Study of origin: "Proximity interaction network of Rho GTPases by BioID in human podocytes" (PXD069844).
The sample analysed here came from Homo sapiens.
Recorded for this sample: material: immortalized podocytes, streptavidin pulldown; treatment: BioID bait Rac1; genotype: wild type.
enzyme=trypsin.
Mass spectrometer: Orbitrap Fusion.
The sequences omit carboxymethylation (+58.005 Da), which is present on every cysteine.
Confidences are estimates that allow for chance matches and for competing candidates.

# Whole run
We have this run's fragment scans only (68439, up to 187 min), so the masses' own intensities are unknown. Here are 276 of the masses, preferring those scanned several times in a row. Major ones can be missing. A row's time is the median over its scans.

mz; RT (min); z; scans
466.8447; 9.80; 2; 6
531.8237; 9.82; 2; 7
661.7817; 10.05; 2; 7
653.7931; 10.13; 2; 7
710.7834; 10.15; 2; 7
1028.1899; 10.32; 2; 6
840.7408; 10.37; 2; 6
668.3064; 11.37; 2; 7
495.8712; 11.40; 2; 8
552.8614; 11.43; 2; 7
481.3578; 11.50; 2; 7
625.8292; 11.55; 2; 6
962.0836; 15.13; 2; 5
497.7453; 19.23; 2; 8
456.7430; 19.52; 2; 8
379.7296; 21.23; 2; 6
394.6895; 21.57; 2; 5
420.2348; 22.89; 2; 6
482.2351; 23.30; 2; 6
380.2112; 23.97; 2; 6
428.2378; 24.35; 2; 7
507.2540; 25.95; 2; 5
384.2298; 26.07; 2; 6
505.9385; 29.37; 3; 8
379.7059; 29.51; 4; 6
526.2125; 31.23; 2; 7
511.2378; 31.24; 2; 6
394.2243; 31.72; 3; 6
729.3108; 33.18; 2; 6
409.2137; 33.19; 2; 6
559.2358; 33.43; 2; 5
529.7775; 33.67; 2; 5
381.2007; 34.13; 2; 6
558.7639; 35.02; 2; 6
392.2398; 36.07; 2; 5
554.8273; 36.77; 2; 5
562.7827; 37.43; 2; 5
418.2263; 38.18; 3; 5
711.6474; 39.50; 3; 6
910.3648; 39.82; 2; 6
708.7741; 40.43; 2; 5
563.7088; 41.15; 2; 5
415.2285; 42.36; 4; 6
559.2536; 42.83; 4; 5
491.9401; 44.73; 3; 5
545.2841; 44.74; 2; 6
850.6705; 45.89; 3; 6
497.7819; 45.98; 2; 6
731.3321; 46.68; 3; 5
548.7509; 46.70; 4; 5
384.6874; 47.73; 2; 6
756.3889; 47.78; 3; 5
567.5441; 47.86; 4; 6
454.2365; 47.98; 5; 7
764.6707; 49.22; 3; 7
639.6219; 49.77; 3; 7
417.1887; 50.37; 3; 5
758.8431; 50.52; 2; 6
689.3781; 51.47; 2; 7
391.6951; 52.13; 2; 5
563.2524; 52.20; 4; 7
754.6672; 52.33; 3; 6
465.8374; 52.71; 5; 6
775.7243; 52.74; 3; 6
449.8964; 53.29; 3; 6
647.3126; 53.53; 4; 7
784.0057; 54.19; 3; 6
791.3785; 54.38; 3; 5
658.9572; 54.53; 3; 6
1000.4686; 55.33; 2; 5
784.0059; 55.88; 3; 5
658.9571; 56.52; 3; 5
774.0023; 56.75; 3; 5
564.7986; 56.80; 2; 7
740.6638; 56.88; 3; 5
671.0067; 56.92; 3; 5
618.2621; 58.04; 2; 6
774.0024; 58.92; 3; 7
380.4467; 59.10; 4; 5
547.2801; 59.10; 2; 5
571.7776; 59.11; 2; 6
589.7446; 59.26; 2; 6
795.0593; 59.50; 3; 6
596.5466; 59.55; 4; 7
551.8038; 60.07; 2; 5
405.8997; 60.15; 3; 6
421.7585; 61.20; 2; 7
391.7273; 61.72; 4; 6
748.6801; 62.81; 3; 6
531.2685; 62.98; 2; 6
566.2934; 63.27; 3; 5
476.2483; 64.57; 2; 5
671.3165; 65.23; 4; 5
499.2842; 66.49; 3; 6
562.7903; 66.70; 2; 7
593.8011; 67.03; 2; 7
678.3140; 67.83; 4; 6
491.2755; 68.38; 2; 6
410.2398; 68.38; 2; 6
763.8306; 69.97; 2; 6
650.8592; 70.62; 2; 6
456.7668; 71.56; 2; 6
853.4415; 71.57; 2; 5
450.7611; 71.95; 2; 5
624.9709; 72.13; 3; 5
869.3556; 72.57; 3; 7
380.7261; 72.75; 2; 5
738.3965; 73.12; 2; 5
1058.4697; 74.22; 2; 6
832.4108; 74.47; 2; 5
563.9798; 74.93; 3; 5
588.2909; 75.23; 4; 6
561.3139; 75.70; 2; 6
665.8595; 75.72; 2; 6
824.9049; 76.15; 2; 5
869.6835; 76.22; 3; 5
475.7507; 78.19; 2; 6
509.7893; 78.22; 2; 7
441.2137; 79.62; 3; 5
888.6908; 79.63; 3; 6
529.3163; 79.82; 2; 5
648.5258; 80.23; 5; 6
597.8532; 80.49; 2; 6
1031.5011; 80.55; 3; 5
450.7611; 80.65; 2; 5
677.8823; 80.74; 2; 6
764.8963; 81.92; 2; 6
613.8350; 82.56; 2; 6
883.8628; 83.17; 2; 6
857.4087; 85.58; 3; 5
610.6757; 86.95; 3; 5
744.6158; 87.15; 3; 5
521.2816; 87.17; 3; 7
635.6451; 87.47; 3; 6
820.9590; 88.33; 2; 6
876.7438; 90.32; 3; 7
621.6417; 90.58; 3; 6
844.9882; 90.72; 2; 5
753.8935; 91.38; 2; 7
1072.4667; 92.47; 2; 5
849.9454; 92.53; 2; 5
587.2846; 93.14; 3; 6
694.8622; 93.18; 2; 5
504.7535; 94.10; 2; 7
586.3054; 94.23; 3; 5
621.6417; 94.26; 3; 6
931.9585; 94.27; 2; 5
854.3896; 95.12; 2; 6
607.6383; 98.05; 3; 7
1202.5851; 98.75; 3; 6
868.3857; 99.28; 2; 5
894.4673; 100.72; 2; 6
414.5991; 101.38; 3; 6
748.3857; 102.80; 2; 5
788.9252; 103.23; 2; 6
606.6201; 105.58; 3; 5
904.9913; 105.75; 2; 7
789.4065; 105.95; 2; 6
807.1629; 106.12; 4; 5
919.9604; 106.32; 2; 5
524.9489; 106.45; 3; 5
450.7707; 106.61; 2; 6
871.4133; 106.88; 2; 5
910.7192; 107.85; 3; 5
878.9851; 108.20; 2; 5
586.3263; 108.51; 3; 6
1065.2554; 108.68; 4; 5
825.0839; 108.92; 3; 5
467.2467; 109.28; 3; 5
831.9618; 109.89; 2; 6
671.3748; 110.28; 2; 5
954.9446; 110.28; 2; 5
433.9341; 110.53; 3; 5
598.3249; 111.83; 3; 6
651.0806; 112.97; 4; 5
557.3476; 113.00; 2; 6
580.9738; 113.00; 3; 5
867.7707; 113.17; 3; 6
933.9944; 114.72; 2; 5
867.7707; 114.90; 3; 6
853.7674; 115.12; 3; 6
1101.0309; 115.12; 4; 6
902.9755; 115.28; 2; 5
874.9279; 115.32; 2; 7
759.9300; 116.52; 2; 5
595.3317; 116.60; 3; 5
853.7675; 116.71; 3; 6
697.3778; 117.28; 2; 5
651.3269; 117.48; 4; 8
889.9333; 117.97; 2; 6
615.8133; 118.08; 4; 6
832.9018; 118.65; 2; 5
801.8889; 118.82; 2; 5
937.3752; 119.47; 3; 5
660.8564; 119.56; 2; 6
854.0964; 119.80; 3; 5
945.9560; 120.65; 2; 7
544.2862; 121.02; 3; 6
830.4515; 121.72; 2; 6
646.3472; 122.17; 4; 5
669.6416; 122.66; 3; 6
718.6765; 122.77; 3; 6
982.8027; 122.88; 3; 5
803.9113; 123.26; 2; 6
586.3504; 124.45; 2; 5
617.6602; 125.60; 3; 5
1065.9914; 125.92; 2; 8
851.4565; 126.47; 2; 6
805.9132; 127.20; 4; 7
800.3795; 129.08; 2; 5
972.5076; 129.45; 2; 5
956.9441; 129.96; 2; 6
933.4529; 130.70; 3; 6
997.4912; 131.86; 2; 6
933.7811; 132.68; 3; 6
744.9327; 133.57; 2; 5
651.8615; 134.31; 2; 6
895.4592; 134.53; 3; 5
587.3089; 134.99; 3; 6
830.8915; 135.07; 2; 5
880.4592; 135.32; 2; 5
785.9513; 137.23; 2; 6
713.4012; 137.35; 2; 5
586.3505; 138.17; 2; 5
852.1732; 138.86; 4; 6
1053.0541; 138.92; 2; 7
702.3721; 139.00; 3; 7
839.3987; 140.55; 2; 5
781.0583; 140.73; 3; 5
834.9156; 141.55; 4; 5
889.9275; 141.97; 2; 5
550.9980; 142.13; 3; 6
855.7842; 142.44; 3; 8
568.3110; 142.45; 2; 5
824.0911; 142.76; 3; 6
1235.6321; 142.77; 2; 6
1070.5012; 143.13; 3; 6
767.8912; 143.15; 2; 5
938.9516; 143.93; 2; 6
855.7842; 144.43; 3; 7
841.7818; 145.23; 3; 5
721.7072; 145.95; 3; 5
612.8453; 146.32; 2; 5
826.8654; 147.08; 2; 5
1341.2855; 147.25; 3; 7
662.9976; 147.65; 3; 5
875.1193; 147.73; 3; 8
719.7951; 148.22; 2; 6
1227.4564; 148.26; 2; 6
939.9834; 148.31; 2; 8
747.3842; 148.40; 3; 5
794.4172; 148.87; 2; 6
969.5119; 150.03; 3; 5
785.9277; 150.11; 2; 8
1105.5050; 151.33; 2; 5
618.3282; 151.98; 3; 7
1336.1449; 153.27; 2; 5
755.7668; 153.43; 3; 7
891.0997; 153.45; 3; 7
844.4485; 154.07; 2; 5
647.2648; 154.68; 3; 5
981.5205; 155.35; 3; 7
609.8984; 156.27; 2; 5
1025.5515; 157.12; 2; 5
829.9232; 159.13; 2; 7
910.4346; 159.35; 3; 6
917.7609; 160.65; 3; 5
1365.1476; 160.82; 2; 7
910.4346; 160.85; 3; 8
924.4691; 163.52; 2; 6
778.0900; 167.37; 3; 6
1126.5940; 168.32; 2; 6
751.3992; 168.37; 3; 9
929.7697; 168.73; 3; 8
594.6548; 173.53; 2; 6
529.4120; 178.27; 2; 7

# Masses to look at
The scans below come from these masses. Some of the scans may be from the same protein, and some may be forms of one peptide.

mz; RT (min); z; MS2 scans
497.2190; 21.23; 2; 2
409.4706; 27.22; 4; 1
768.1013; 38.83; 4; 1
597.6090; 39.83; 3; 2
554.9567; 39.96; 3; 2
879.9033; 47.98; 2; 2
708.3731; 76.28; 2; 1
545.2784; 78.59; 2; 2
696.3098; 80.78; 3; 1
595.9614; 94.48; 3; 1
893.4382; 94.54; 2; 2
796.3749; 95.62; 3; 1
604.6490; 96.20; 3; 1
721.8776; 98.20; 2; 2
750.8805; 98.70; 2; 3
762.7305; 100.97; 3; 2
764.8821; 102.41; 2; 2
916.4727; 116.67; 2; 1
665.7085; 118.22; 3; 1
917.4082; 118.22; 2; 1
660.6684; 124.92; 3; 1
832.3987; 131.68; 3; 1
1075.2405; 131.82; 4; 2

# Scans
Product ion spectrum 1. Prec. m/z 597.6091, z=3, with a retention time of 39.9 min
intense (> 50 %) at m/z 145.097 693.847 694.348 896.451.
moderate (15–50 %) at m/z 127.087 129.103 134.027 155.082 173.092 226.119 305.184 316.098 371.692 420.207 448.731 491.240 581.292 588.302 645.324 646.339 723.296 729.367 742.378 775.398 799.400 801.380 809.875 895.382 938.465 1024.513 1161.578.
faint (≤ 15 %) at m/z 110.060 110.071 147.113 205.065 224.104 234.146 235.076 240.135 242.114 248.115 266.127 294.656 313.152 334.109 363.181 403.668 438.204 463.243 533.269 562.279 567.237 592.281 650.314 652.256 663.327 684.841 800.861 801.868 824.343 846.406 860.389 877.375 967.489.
Explained peaks: immonium H (110.071); y1-H2O (129.103); a2 (145.097); y1 (147.113); b2-H2O (155.082); b2 (173.092); int PQ (226.119); y2 (234.146); int QH (266.127); y6++ (294.656); y3 (305.184); b3-H2O (316.098); b3 (334.109); y8-NH3++ (363.181); y8++ (371.692); b8-H2O++ (403.668); y4 (420.207); int PGPAD (438.204); y10++ (448.731); int PQHGA (491.240); y13++ (581.292); y6 (588.302); y7 (645.324); y15-H2O++ (684.841); y15++ (693.847); y15++ iso1 (694.348); y16++ (729.367); y8 (742.378); y9 (799.400); y17-H2O++ (800.861); y17++ (809.875); b8 (824.343); y18++ (860.389); b9-H2O (877.375); b9 (895.382); y10 (896.451); y11 (967.489); y12 (1024.513); y13 (1161.578)
Proposed peptide: ATCAPQHGAPGPGPADASK
Chance of being right: 0.99
From: Filamin-A (FLNA, P21333)

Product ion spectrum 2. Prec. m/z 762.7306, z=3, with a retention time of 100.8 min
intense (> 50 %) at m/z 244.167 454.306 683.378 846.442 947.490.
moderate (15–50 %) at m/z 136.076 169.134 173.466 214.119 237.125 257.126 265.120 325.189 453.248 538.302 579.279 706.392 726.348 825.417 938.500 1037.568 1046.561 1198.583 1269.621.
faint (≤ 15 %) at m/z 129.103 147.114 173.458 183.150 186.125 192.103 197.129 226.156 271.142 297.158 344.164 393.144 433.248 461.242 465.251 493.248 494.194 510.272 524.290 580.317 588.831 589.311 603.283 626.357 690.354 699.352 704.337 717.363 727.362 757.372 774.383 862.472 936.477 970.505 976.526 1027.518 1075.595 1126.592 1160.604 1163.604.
Explained peaks: y1-H2O (129.103); immonium Y (136.076); y1 (147.114); int PV-CO (169.134); int VN-CO (186.125); int PV (197.129); int VN (214.119); y2-H2O (226.156); a2 (237.125); y2 (244.167); int QQ (257.126); b2 (265.120); int GVN (271.142); int PVQ (325.189); b3-H2O (344.164); int YGGD (393.144); a4 (433.248); int PVQQ (453.248); y4 (454.306); b4 (461.242); int PVQQG (510.272); y6 (626.357); y7 (683.378); b6-H2O (699.352); b6 (717.363); b7 (774.383); y8 (846.442); y9 (947.490); b9 (970.505); y10 (1046.561); b11 (1126.592); y11 (1160.604)
Proposed peptide: YTPVQQGPVGVNVTYGGDPIPK
Chance of being right: 0.99
From: Filamin-A (FLNA, P21333)

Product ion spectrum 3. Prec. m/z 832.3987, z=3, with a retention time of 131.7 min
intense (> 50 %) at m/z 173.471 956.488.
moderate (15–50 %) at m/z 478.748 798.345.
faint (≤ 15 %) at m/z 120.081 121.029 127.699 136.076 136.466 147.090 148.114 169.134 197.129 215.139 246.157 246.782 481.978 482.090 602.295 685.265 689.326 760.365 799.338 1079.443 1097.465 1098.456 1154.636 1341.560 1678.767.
Explained peaks: immonium F (120.081); int VP-CO (169.134); int VP (197.129); y2 (246.157); y10++ (478.748); y6 (602.295); b5 (685.265); y7 (689.326); y8 (760.365); b6 (798.345); y10 (956.488); b9-H2O (1079.443); b9 (1097.465); y12 (1154.636)
Proposed peptide: [+27.9949]-FNEEHIPDSPFVVPVASPSGDAR
Chance of being right: 0.35
From: Filamin-A (FLNA, P21333), if the peptide is right

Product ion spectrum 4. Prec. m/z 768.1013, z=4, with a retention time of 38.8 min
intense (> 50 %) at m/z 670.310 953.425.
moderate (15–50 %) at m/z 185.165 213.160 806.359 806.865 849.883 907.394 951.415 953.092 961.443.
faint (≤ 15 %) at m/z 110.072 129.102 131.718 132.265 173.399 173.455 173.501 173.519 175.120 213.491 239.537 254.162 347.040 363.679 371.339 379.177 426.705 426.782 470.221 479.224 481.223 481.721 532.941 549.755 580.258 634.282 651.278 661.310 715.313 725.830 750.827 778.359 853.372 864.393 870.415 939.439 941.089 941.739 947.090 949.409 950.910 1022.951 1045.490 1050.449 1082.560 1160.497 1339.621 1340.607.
Explained peaks: immonium H (110.072); y1 (175.120); a2 (185.165); b2 (213.160); int PR (254.162); int PGSH (379.177); y10++ (481.223); y10++ iso1 (481.721); y11++ (549.755); y20+++ (634.282); y14-H2O++ (661.310); y14++ (670.310); y15-NH3++ (725.830); y17++ (806.359); y17++ iso1 (806.865); y18++ (849.883); y9 (864.393); y19++ (907.394); y20++ (950.910); y20++ iso1 (951.415); y31+++ (953.092); y31+++ iso1 (953.425); y10 (961.443); y22++ (1022.951); b12 (1082.560); y14 (1339.621)
Proposed peptide: LVPRPGSGSSSGSSN[+0.9840]SGSQPGSHPGSQSGSGER
Chance of being right: 0.85
From: Mitogen-activated protein kinase kinase kinase kinase 4 (MAP4K4, O95819)

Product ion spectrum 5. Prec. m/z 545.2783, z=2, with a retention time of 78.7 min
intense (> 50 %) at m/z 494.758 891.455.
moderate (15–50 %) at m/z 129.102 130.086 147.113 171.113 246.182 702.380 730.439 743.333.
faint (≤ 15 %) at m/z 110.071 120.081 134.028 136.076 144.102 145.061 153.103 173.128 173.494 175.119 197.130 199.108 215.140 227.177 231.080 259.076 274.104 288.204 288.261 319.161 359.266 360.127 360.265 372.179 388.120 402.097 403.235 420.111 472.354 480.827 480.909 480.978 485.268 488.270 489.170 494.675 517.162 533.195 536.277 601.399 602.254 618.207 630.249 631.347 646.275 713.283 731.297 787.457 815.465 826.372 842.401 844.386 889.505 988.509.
Explained peaks: y1-H2O (129.102); y1-NH3 (130.086); y1 (147.113); a2 (171.113); b2 (199.108); int IL (227.177); int PC-CO (231.080); y2 (246.182); int PC (259.076); y3 (359.266); b3 (360.127); int EEI (372.179); int PCE (388.120); int CEE-H2O (402.097); int CEE (420.111); y4 (472.354); b4 (489.170); y8++ (494.758); int PCEE (517.162); int CEEI (533.195); p-H2O++ (536.277); y5 (601.399); b5 (618.207); int PCEEI (630.249); b6-H2O (713.283); y6 (730.439); b6 (731.297); int PCEEIL (743.333); b7-H2O (826.372); b7 (844.386); y7 (891.455); y8 (988.509)
Proposed peptide: TPCEEILVK
Chance of being right: 0.99
From: Filamin-A (FLNA, P21333)

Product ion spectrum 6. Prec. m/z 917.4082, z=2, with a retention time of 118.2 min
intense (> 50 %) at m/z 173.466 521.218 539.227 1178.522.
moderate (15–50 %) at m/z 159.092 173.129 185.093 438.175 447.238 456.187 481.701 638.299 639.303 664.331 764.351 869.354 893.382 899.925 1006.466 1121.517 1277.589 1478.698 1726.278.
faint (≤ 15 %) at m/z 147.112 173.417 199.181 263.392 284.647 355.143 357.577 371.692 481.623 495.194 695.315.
Explained peaks: y1 (147.112); immonium W (159.092); b3 (355.143); b4-H2O (438.175); y3 (447.238); b4 (456.187); b5-H2O (539.227); b6-H2O (638.299); y11++ (639.303); b7-H2O (695.315); y6 (764.351); y7 (893.382); y8 (1006.466); y9 (1121.517); y10 (1178.522); y11 (1277.589)
Proposed peptide: [-17.0265]-QGWTTVGDLEGCVHYK
Chance of being right: 0.99
From: Mitogen-activated protein kinase kinase kinase kinase 4 (MAP4K4, O95819)

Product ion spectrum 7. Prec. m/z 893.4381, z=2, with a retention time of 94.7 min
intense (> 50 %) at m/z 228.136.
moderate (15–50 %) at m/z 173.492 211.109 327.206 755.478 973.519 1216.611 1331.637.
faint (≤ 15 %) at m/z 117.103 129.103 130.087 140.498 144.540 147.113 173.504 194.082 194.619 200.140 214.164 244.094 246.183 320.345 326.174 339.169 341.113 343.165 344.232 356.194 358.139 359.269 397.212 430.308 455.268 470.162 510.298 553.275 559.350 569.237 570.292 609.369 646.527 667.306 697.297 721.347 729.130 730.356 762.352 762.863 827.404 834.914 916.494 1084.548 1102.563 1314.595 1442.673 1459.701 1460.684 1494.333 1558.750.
Explained peaks: y1-H2O (129.103); y1-NH3 (130.087); y1 (147.113); a2 (200.140); b2-NH3 (211.109); b2 (228.136); int QD (244.094); y2 (246.183); int PVE (326.174); b3 (327.206); int VQD (343.165); int QVQ (356.194); int QDN (358.139); y3 (359.269); int PVEA (397.212); y4 (430.308); b4 (455.268); int PVEAL (510.298); b5-NH3 (553.275); y5 (559.350); b5 (570.292); int PVEALV (609.369); b6-NH3 (667.306); y13-H2O++ (721.347); y13++ (730.356); y7 (755.478); y15-H2O++ (834.914); y8 (916.494); y9 (973.519); y10-H2O (1084.548); y10 (1102.563); y11 (1216.611); y12-NH3 (1314.595); y12 (1331.637); y13-NH3 (1442.673); y13 (1459.701); y14 (1558.750)
Proposed peptide: VQVQDNEGCPVEALVK
Chance of being right: 0.99
From: Filamin-A (FLNA, P21333)

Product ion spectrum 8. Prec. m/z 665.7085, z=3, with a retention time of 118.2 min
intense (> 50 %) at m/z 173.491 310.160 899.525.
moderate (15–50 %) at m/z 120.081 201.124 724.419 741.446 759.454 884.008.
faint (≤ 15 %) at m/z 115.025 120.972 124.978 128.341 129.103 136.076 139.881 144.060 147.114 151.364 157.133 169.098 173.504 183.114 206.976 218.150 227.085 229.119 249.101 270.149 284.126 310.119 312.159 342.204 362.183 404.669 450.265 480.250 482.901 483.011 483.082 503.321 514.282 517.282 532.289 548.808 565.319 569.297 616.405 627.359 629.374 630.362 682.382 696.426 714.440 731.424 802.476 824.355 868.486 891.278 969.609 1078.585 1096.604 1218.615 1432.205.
Explained peaks: immonium F (120.081); y1-H2O (129.103); y1 (147.114); a2 (201.124); y2 (218.150); b2 (229.119); int PAD (284.126); y9++ (450.265); y5 (503.321); b4-H2O (514.282); b4 (532.289); b7++ (548.808); int PLK[+226.0776] (565.319); int PADLTA (569.297); y6 (616.405); y10++ (627.359); b6-H2O (724.419); y7 (731.424); y8 (802.476); y14++ (884.008); y9 (899.525); b7-H2O (1078.585); b7 (1096.604)
Proposed peptide: EVFRPLK[+226.0776]PADLTALAK
Chance of being right: 0.90
From: Mitogen-activated protein kinase kinase kinase kinase 4 (MAP4K4, O95819)

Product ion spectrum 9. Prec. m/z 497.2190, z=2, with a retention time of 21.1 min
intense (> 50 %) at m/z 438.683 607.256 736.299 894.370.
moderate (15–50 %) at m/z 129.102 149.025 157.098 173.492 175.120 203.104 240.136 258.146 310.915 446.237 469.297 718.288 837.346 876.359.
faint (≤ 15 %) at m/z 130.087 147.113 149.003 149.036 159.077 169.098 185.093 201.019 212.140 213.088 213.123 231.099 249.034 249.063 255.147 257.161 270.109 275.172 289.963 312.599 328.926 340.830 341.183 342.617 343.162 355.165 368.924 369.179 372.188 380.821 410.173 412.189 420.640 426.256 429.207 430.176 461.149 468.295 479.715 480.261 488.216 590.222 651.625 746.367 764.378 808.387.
Explained peaks: a2 (129.102); y1-NH3 (130.087); y1 (147.113); b2 (157.098); int GT (159.077); int TE-CO (203.104); int TE-H2O (213.088); int TE (231.099); b3-H2O (240.136); y2-H2O (257.161); b3 (258.146); y2 (275.172); b4-H2O (369.179); y3-NH3 (372.188); y7-H2O++ (410.173); y4-NH3 (429.207); y8-H2O++ (438.683); y4 (446.237); int CGNQ (461.149); p-H2O++ (488.216); y5-NH3 (590.222); y5 (607.256); y6-H2O (718.288); y6 (736.299); y7 (837.346); y8-H2O (876.359); y8 (894.370)
Proposed peptide: VGTECGNQK
Chance of being right: 0.99
From: Filamin-A (FLNA, P21333)

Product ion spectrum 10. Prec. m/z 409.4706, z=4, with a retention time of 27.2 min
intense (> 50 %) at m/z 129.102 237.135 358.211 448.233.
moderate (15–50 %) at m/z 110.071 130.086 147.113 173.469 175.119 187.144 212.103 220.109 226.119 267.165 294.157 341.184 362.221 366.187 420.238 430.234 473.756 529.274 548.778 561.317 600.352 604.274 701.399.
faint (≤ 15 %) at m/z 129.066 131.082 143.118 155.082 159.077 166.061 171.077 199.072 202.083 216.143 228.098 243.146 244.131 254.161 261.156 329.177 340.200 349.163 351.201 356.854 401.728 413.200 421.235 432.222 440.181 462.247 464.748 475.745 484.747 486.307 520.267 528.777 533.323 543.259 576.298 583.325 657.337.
Explained peaks: immonium H (110.071); y1-H2O (129.102); y1-NH3 (130.086); y2++ (131.082); y1 (147.113); int GP (155.082); int GT (159.077); int PN (212.103); b2 (237.135); y2-H2O (243.146); y2-NH3 (244.131); y2 (261.156); b3 (294.157); y3-H2O (340.200); y3-NH3 (341.184); int HGPG (349.163); y6++ (351.201); y3 (358.211); y7++ (401.728); a5 (420.238); y8-H2O++ (421.235); y8++ (430.234); b5 (448.233); y9-H2O++ (464.748); y9++ (473.756); y4 (486.307); y10-H2O++ (528.777); y10-NH3++ (529.274); a6 (533.323); b6 (561.317); y5-NH3 (583.325); y5 (600.352); y6 (701.399)
Proposed peptide: VHGPGIQSGTTNKPNK
Chance of being right: 0.99
From: Filamin-A (FLNA, P21333)

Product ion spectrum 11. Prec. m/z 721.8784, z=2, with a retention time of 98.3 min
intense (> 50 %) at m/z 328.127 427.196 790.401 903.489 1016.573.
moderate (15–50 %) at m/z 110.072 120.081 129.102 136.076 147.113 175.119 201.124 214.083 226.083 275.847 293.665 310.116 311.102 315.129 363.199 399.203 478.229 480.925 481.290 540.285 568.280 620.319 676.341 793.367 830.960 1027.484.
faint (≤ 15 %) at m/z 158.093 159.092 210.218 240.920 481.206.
Explained peaks: y1-H2O (129.102); y1 (147.113); b2 (214.083); b3-H2O (310.116); b3-NH3 (311.102); b3 (328.127); a4 (399.203); b4 (427.196); b5 (540.285); y7 (790.401); y8 (903.489); y9 (1016.573)
Proposed peptide: [+27.9949]-GQNVLLTENAEVK
Chance of being right: 0.85
From: Mitogen-activated protein kinase kinase kinase kinase 4 (MAP4K4, O95819) (or a close relative)

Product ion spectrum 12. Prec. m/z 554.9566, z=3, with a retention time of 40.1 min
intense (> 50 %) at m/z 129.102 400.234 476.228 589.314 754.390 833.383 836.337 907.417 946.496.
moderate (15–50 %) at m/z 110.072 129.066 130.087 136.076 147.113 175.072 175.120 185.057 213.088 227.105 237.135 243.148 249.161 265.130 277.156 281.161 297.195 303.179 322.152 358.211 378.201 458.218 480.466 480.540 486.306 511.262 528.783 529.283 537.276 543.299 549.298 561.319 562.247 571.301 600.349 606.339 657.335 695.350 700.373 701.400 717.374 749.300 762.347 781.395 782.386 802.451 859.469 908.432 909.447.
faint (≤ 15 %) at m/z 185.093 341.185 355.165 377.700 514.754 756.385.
Compared with scan 10, the neutral mass is about 27.99 Da heavier. Shared peaks include that scan's y1, y3, y4, y5 and y6. Moved by the same mass: scan 10's b2 to 265.130, b3 to 322.152, b5 to 476.228, b6 to 589.314.
Explained peaks: immonium H (110.072); y1-H2O (129.102); y1-NH3 (130.087); y1 (147.113); a2 (237.135); y2-H2O (243.148); b2 (265.130); b3 (322.152); y3-NH3 (341.185); y3 (358.211); b5-H2O (458.218); b5 (476.228); y4 (486.306); y10-H2O++ (528.783); a6 (561.319); b6-H2O (571.301); b6 (589.314); y5 (600.349); y6 (701.400); b7 (717.374); y7 (802.451); y8 (859.469); y9 (946.496)
Proposed peptide: [+27.9949]-VHGPGIQSGTTNKPNK
Chance of being right: 0.90
From: Filamin-A (FLNA, P21333)

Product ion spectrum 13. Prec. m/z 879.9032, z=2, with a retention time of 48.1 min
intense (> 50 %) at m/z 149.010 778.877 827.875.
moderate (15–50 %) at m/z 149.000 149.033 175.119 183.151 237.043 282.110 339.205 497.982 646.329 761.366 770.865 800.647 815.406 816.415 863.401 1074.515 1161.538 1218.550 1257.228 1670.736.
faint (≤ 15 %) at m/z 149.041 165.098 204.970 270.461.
Explained peaks: y1 (175.119); b3-H2O (282.110); int PLQ (339.205); y6 (646.329); y7 (761.366); y15++ (778.877); y11 (1161.538); y12 (1218.550)
Proposed peptide: DSPLQGSGQQN[+0.9840]SQAGQR
Chance of being right: 0.90
From: Mitogen-activated protein kinase kinase kinase kinase 4 (MAP4K4, O95819)

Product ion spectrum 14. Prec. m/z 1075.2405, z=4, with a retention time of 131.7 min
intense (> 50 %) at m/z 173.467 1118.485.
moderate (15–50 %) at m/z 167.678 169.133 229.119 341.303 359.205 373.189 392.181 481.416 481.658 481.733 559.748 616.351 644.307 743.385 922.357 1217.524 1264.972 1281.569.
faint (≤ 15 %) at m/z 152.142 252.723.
Explained peaks: b2 (229.119); y3 (359.205); int PFQ (373.189); b3 (392.181); y10++ (559.748); int PSSPFQ (644.307); y8 (922.357); y10 (1118.485); y24-H2O++ (1281.569)
Proposed peptide: VEYTPYEEGLHSVDVTYDGSPVPSSPFQVPVTEGCDPSR
Chance of being right: 0.60
From: Filamin-A (FLNA, P21333), if the peptide is right

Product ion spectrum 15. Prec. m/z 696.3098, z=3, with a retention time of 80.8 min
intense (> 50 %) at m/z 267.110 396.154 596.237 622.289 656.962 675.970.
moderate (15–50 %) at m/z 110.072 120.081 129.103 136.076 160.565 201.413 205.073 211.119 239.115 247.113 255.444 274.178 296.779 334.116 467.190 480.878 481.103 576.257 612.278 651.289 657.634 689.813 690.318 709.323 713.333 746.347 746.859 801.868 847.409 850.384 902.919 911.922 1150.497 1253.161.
Explained peaks: immonium H (110.072); immonium Y (136.076); a2 (239.115); b2 (267.110); b3 (396.154); b4 (467.190); b5 (596.237); y4 (612.278); y11++ (689.813); p-H2O+++ (690.318); b6 (709.323); y5 (713.333); y12++ (746.347); y13-H2O++ (801.868); y6 (850.384); y9 (1150.497)
Proposed peptide: [+27.9949]-THEAEIVEGENHTYCIR
Chance of being right: 0.85
From: Filamin-A (FLNA, P21333)

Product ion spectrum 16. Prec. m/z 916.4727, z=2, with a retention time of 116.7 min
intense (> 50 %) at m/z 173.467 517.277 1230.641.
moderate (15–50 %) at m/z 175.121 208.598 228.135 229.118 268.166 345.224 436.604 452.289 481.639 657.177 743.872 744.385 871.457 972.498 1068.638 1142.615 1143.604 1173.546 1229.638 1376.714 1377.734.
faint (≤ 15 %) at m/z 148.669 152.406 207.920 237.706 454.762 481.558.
Explained peaks: y1 (175.121); int VQ (228.135); b2 (229.118); y3 (345.224); y5 (517.277); y12-H2O++ (743.872); y12-NH3++ (744.385); y6 (871.457); y7 (972.498); y9 (1142.615); y10 (1229.638); y10 iso1 (1230.641); y11 (1376.714)
Proposed peptide: LDVQFSGLTK[+226.0776]GDAVR
Chance of being right: 0.90
From: Filamin-A (FLNA, P21333)

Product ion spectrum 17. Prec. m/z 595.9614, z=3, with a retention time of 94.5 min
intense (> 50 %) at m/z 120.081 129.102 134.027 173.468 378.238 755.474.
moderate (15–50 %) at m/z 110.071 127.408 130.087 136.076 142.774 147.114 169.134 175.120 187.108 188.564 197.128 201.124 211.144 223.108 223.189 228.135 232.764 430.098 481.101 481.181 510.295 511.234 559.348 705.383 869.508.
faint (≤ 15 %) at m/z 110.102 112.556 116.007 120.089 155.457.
Same neutral mass as scan 7, in a different charge state and at about the same time. Shared peaks include scan 7's b2, y1, y5 and y7.
Explained peaks: y1-H2O (129.102); y1-NH3 (130.087); y1 (147.114); b2 (228.135); y7++ (378.238); int PVEAL (510.295); y5 (559.348); y7 (755.474)
Proposed peptide: VQVQDNEGCPVEALVK
Chance of being right: 0.90
From: Filamin-A (FLNA, P21333)

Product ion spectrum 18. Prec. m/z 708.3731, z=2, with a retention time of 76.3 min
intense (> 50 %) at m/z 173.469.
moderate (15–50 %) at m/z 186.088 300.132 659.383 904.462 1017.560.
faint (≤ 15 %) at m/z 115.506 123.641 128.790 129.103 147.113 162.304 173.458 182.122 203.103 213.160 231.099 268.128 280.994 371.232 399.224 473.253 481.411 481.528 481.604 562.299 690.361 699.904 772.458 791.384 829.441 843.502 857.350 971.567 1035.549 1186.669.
Explained peaks: y1-H2O (129.103); y1 (147.113); b2 (186.088); b3 (300.132); y7 (791.384); y8 (904.462); y9 (1017.560)
Proposed peptide: GQNVLLTEN[+0.9840]AEVK
Chance of being right: 0.85
From: Mitogen-activated protein kinase kinase kinase kinase 4 (MAP4K4, O95819) (or a close relative)

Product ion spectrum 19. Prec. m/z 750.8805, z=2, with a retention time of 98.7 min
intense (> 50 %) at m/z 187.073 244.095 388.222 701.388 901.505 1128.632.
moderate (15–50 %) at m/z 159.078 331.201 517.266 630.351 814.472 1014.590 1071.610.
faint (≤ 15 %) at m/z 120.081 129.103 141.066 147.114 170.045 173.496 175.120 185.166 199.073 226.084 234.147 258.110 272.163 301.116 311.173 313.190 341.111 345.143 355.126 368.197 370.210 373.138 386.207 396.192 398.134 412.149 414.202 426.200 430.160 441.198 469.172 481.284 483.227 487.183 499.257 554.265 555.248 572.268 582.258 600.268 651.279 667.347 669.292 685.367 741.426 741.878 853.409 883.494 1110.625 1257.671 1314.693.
Explained peaks: y1-H2O (129.103); y1 (147.114); a2 (159.078); b2 (187.073); b3-H2O (226.084); y2 (234.147); b3 (244.095); int AGE (258.110); int SLA (272.163); int GEGG (301.116); y3-H2O (313.190); y3 (331.201); a4 (345.143); b4-H2O (355.126); y4-H2O (370.210); b4 (373.138); y4 (388.222); b5-H2O (412.149); b5 (430.160); b6-H2O (469.172); b6 (487.183); y5-H2O (499.257); y5 (517.266); a7 (572.268); b7-H2O (582.258); b7 (600.268); y6 (630.351); b8-H2O (669.292); y7 (701.388); p-H2O++ (741.878); y8 (814.472); b10-H2O (853.409); y9-H2O (883.494); y9 (901.505); y10 (1014.590); y11 (1071.610); y12-H2O (1110.625); y12 (1128.632); y13 (1257.671); y14 (1314.693)
Proposed peptide: DAGEGGLSLAIEGPSK
Chance of being right: 0.99
From: Filamin-A (FLNA, P21333)

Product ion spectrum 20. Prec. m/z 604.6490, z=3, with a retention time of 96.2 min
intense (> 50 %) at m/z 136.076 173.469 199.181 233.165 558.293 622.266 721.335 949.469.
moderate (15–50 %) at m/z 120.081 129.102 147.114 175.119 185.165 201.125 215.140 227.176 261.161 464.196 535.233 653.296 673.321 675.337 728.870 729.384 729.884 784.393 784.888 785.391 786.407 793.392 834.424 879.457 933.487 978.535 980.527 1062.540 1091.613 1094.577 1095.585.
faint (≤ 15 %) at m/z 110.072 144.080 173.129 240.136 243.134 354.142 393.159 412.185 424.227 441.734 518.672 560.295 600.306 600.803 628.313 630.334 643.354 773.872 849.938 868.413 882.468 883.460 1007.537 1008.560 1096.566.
Explained peaks: immonium H (110.072); y1 (175.119); a2 (199.181); b2 (227.176); int SHE (354.142); y3 (393.159); y4 (464.196); y5 (535.233); y11++ (600.306); y11++ iso1 (600.803); y6 (622.266); y7 (721.335); y14++ (728.870); y15-H2O++ (784.393); y15-NH3++ (784.888); y15-NH3++ iso1 (785.391); y15++ (793.392); y8 (834.424); y16++ (849.938); b8 (879.457); y9 (933.487); b9 (978.535); y10 (1062.540); b10 (1091.613)
Proposed peptide: LIEGLSHEVIVSAACGR
Chance of being right: 0.99
From: Protein RCC2 (RCC2, Q9P258)

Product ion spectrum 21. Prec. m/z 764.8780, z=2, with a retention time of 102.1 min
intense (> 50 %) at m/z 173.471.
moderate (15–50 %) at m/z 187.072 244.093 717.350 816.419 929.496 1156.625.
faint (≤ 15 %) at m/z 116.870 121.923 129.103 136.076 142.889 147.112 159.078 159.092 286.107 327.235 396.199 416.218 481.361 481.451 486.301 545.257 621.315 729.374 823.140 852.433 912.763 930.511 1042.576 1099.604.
Compared with scan 19, this peptide measures about 28.00 Da heavier. Recurring here: that scan's b2, b3 and y1. Shifted by that mass: that scan's y4 to 416.218, y5 to 545.257, y7 to 729.374, y9 to 929.496, y10 to 1042.576.
Explained peaks: y1-H2O (129.103); y1 (147.112); a2 (159.078); b2 (187.072); b3 (244.093); y4 (416.218); y5 (545.257); y7 (729.374); y9 (929.496); y10 (1042.576); y11 (1099.604); y12 (1156.625)
Proposed peptide: DAGEGGLSLAIEGPS[+27.9949]K
Chance of being right: 0.85
From: Filamin-A (FLNA, P21333)

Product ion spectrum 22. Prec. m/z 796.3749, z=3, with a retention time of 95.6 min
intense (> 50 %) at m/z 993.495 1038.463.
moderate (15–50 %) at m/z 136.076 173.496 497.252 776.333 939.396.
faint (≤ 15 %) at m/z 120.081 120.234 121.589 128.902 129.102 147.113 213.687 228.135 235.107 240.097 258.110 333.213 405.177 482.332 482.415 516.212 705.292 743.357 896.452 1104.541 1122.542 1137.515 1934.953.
Explained peaks: y1-H2O (129.102); immonium Y (136.076); y1 (147.113); int VQ (228.135); int AY (235.107); int QE (258.110); y3 (333.213); y9++ (497.252); b7 (705.292); b8 (776.333); y8 (896.452); b9 (939.396); y9 (993.495); b10 (1038.463); y10-H2O (1104.541); y10 (1122.542); b11 (1137.515)
Proposed peptide: KDGSCGVAYVVQEPGDYEVSVK
Chance of being right: 0.90
From: Filamin-A (FLNA, P21333)

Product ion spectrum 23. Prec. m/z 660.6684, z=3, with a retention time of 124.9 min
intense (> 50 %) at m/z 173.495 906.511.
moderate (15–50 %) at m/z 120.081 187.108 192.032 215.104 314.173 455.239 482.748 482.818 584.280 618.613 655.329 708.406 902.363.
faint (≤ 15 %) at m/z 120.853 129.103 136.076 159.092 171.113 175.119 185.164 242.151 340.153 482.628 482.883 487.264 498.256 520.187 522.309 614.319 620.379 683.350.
Explained peaks: immonium Y (136.076); immonium W (159.092); y1 (175.119); a2 (187.108); b2 (215.104); b3 (314.173); int WGEM[+15.9949] (520.187); y4 (522.309); y6 (708.406); y8 (906.511)
Proposed peptide: DVVLQWGEM[+15.9949]PTSVAYIR
Chance of being right: 0.90
From: Mitogen-activated protein kinase kinase kinase kinase 4 (MAP4K4, O95819)

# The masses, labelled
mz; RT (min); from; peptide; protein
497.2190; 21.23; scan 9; VGTECGNQK; FLNA
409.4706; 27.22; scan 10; VHGPGIQSGTTNKPNK; FLNA
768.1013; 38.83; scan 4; LVPRPGSGSSSGSSN[+0.9840]SGSQPGSHPGSQSGSGER; MAP4K4
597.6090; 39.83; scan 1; ATCAPQHGAPGPGPADASK; FLNA
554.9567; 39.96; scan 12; [+27.9949]-VHGPGIQSGTTNKPNK; FLNA
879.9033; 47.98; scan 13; DSPLQGSGQQN[+0.9840]SQAGQR; MAP4K4
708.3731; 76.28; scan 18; GQNVLLTEN[+0.9840]AEVK; MAP4K4 (or a close relative)
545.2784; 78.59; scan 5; TPCEEILVK; FLNA
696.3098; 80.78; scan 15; [+27.9949]-THEAEIVEGENHTYCIR; FLNA
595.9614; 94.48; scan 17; VQVQDNEGCPVEALVK; FLNA
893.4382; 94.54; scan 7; VQVQDNEGCPVEALVK; FLNA
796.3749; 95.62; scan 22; KDGSCGVAYVVQEPGDYEVSVK; FLNA
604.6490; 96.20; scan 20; LIEGLSHEVIVSAACGR; RCC2
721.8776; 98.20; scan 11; [+27.9949]-GQNVLLTENAEVK; MAP4K4 (or a close relative)
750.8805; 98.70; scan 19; DAGEGGLSLAIEGPSK; FLNA
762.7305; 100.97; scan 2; YTPVQQGPVGVNVTYGGDPIPK; FLNA
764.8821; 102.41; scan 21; DAGEGGLSLAIEGPS[+27.9949]K; FLNA
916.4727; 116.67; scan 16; LDVQFSGLTK[+226.0776]GDAVR; FLNA
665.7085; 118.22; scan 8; EVFRPLK[+226.0776]PADLTALAK; MAP4K4
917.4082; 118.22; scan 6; [-17.0265]-QGWTTVGDLEGCVHYK; MAP4K4
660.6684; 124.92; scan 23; DVVLQWGEM[+15.9949]PTSVAYIR; MAP4K4
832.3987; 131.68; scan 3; [+27.9949]-FNEEHIPDSPFVVPVASPSGDAR (only a guess); FLNA, if the peptide is right
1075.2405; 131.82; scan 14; VEYTPYEEGLHSVDVTYDGSPVPSSPFQVPVTEGCDPSR (uncertain); FLNA, if the peptide is right

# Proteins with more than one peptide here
- Scans 1, 2, 5, 7, 9, 10, 12, 15, 16, 17, 19, 21 and 22: 10 peptides of Filamin-A (FLNA, P21333). These scans cover residues 570-578, 709-724, 907-921, 937-958, 1360-1375, 1892-1907, 2185-2201, 2289-2310, 2541-2559 and 2599-2607 of its 2647 residues. Scans 3 and 14 may belong here too.
- Scans 4, 6, 8, 11, 13, 18 and 23: 6 peptides of Mitogen-activated protein kinase kinase kinase kinase 4 (MAP4K4, O95819). These scans cover residues 156-168, 638-654, 671-703, 732-747, 1012-1027 and 1153-1169 of its 1239 residues. 1 of the peptides could also come from a close relative.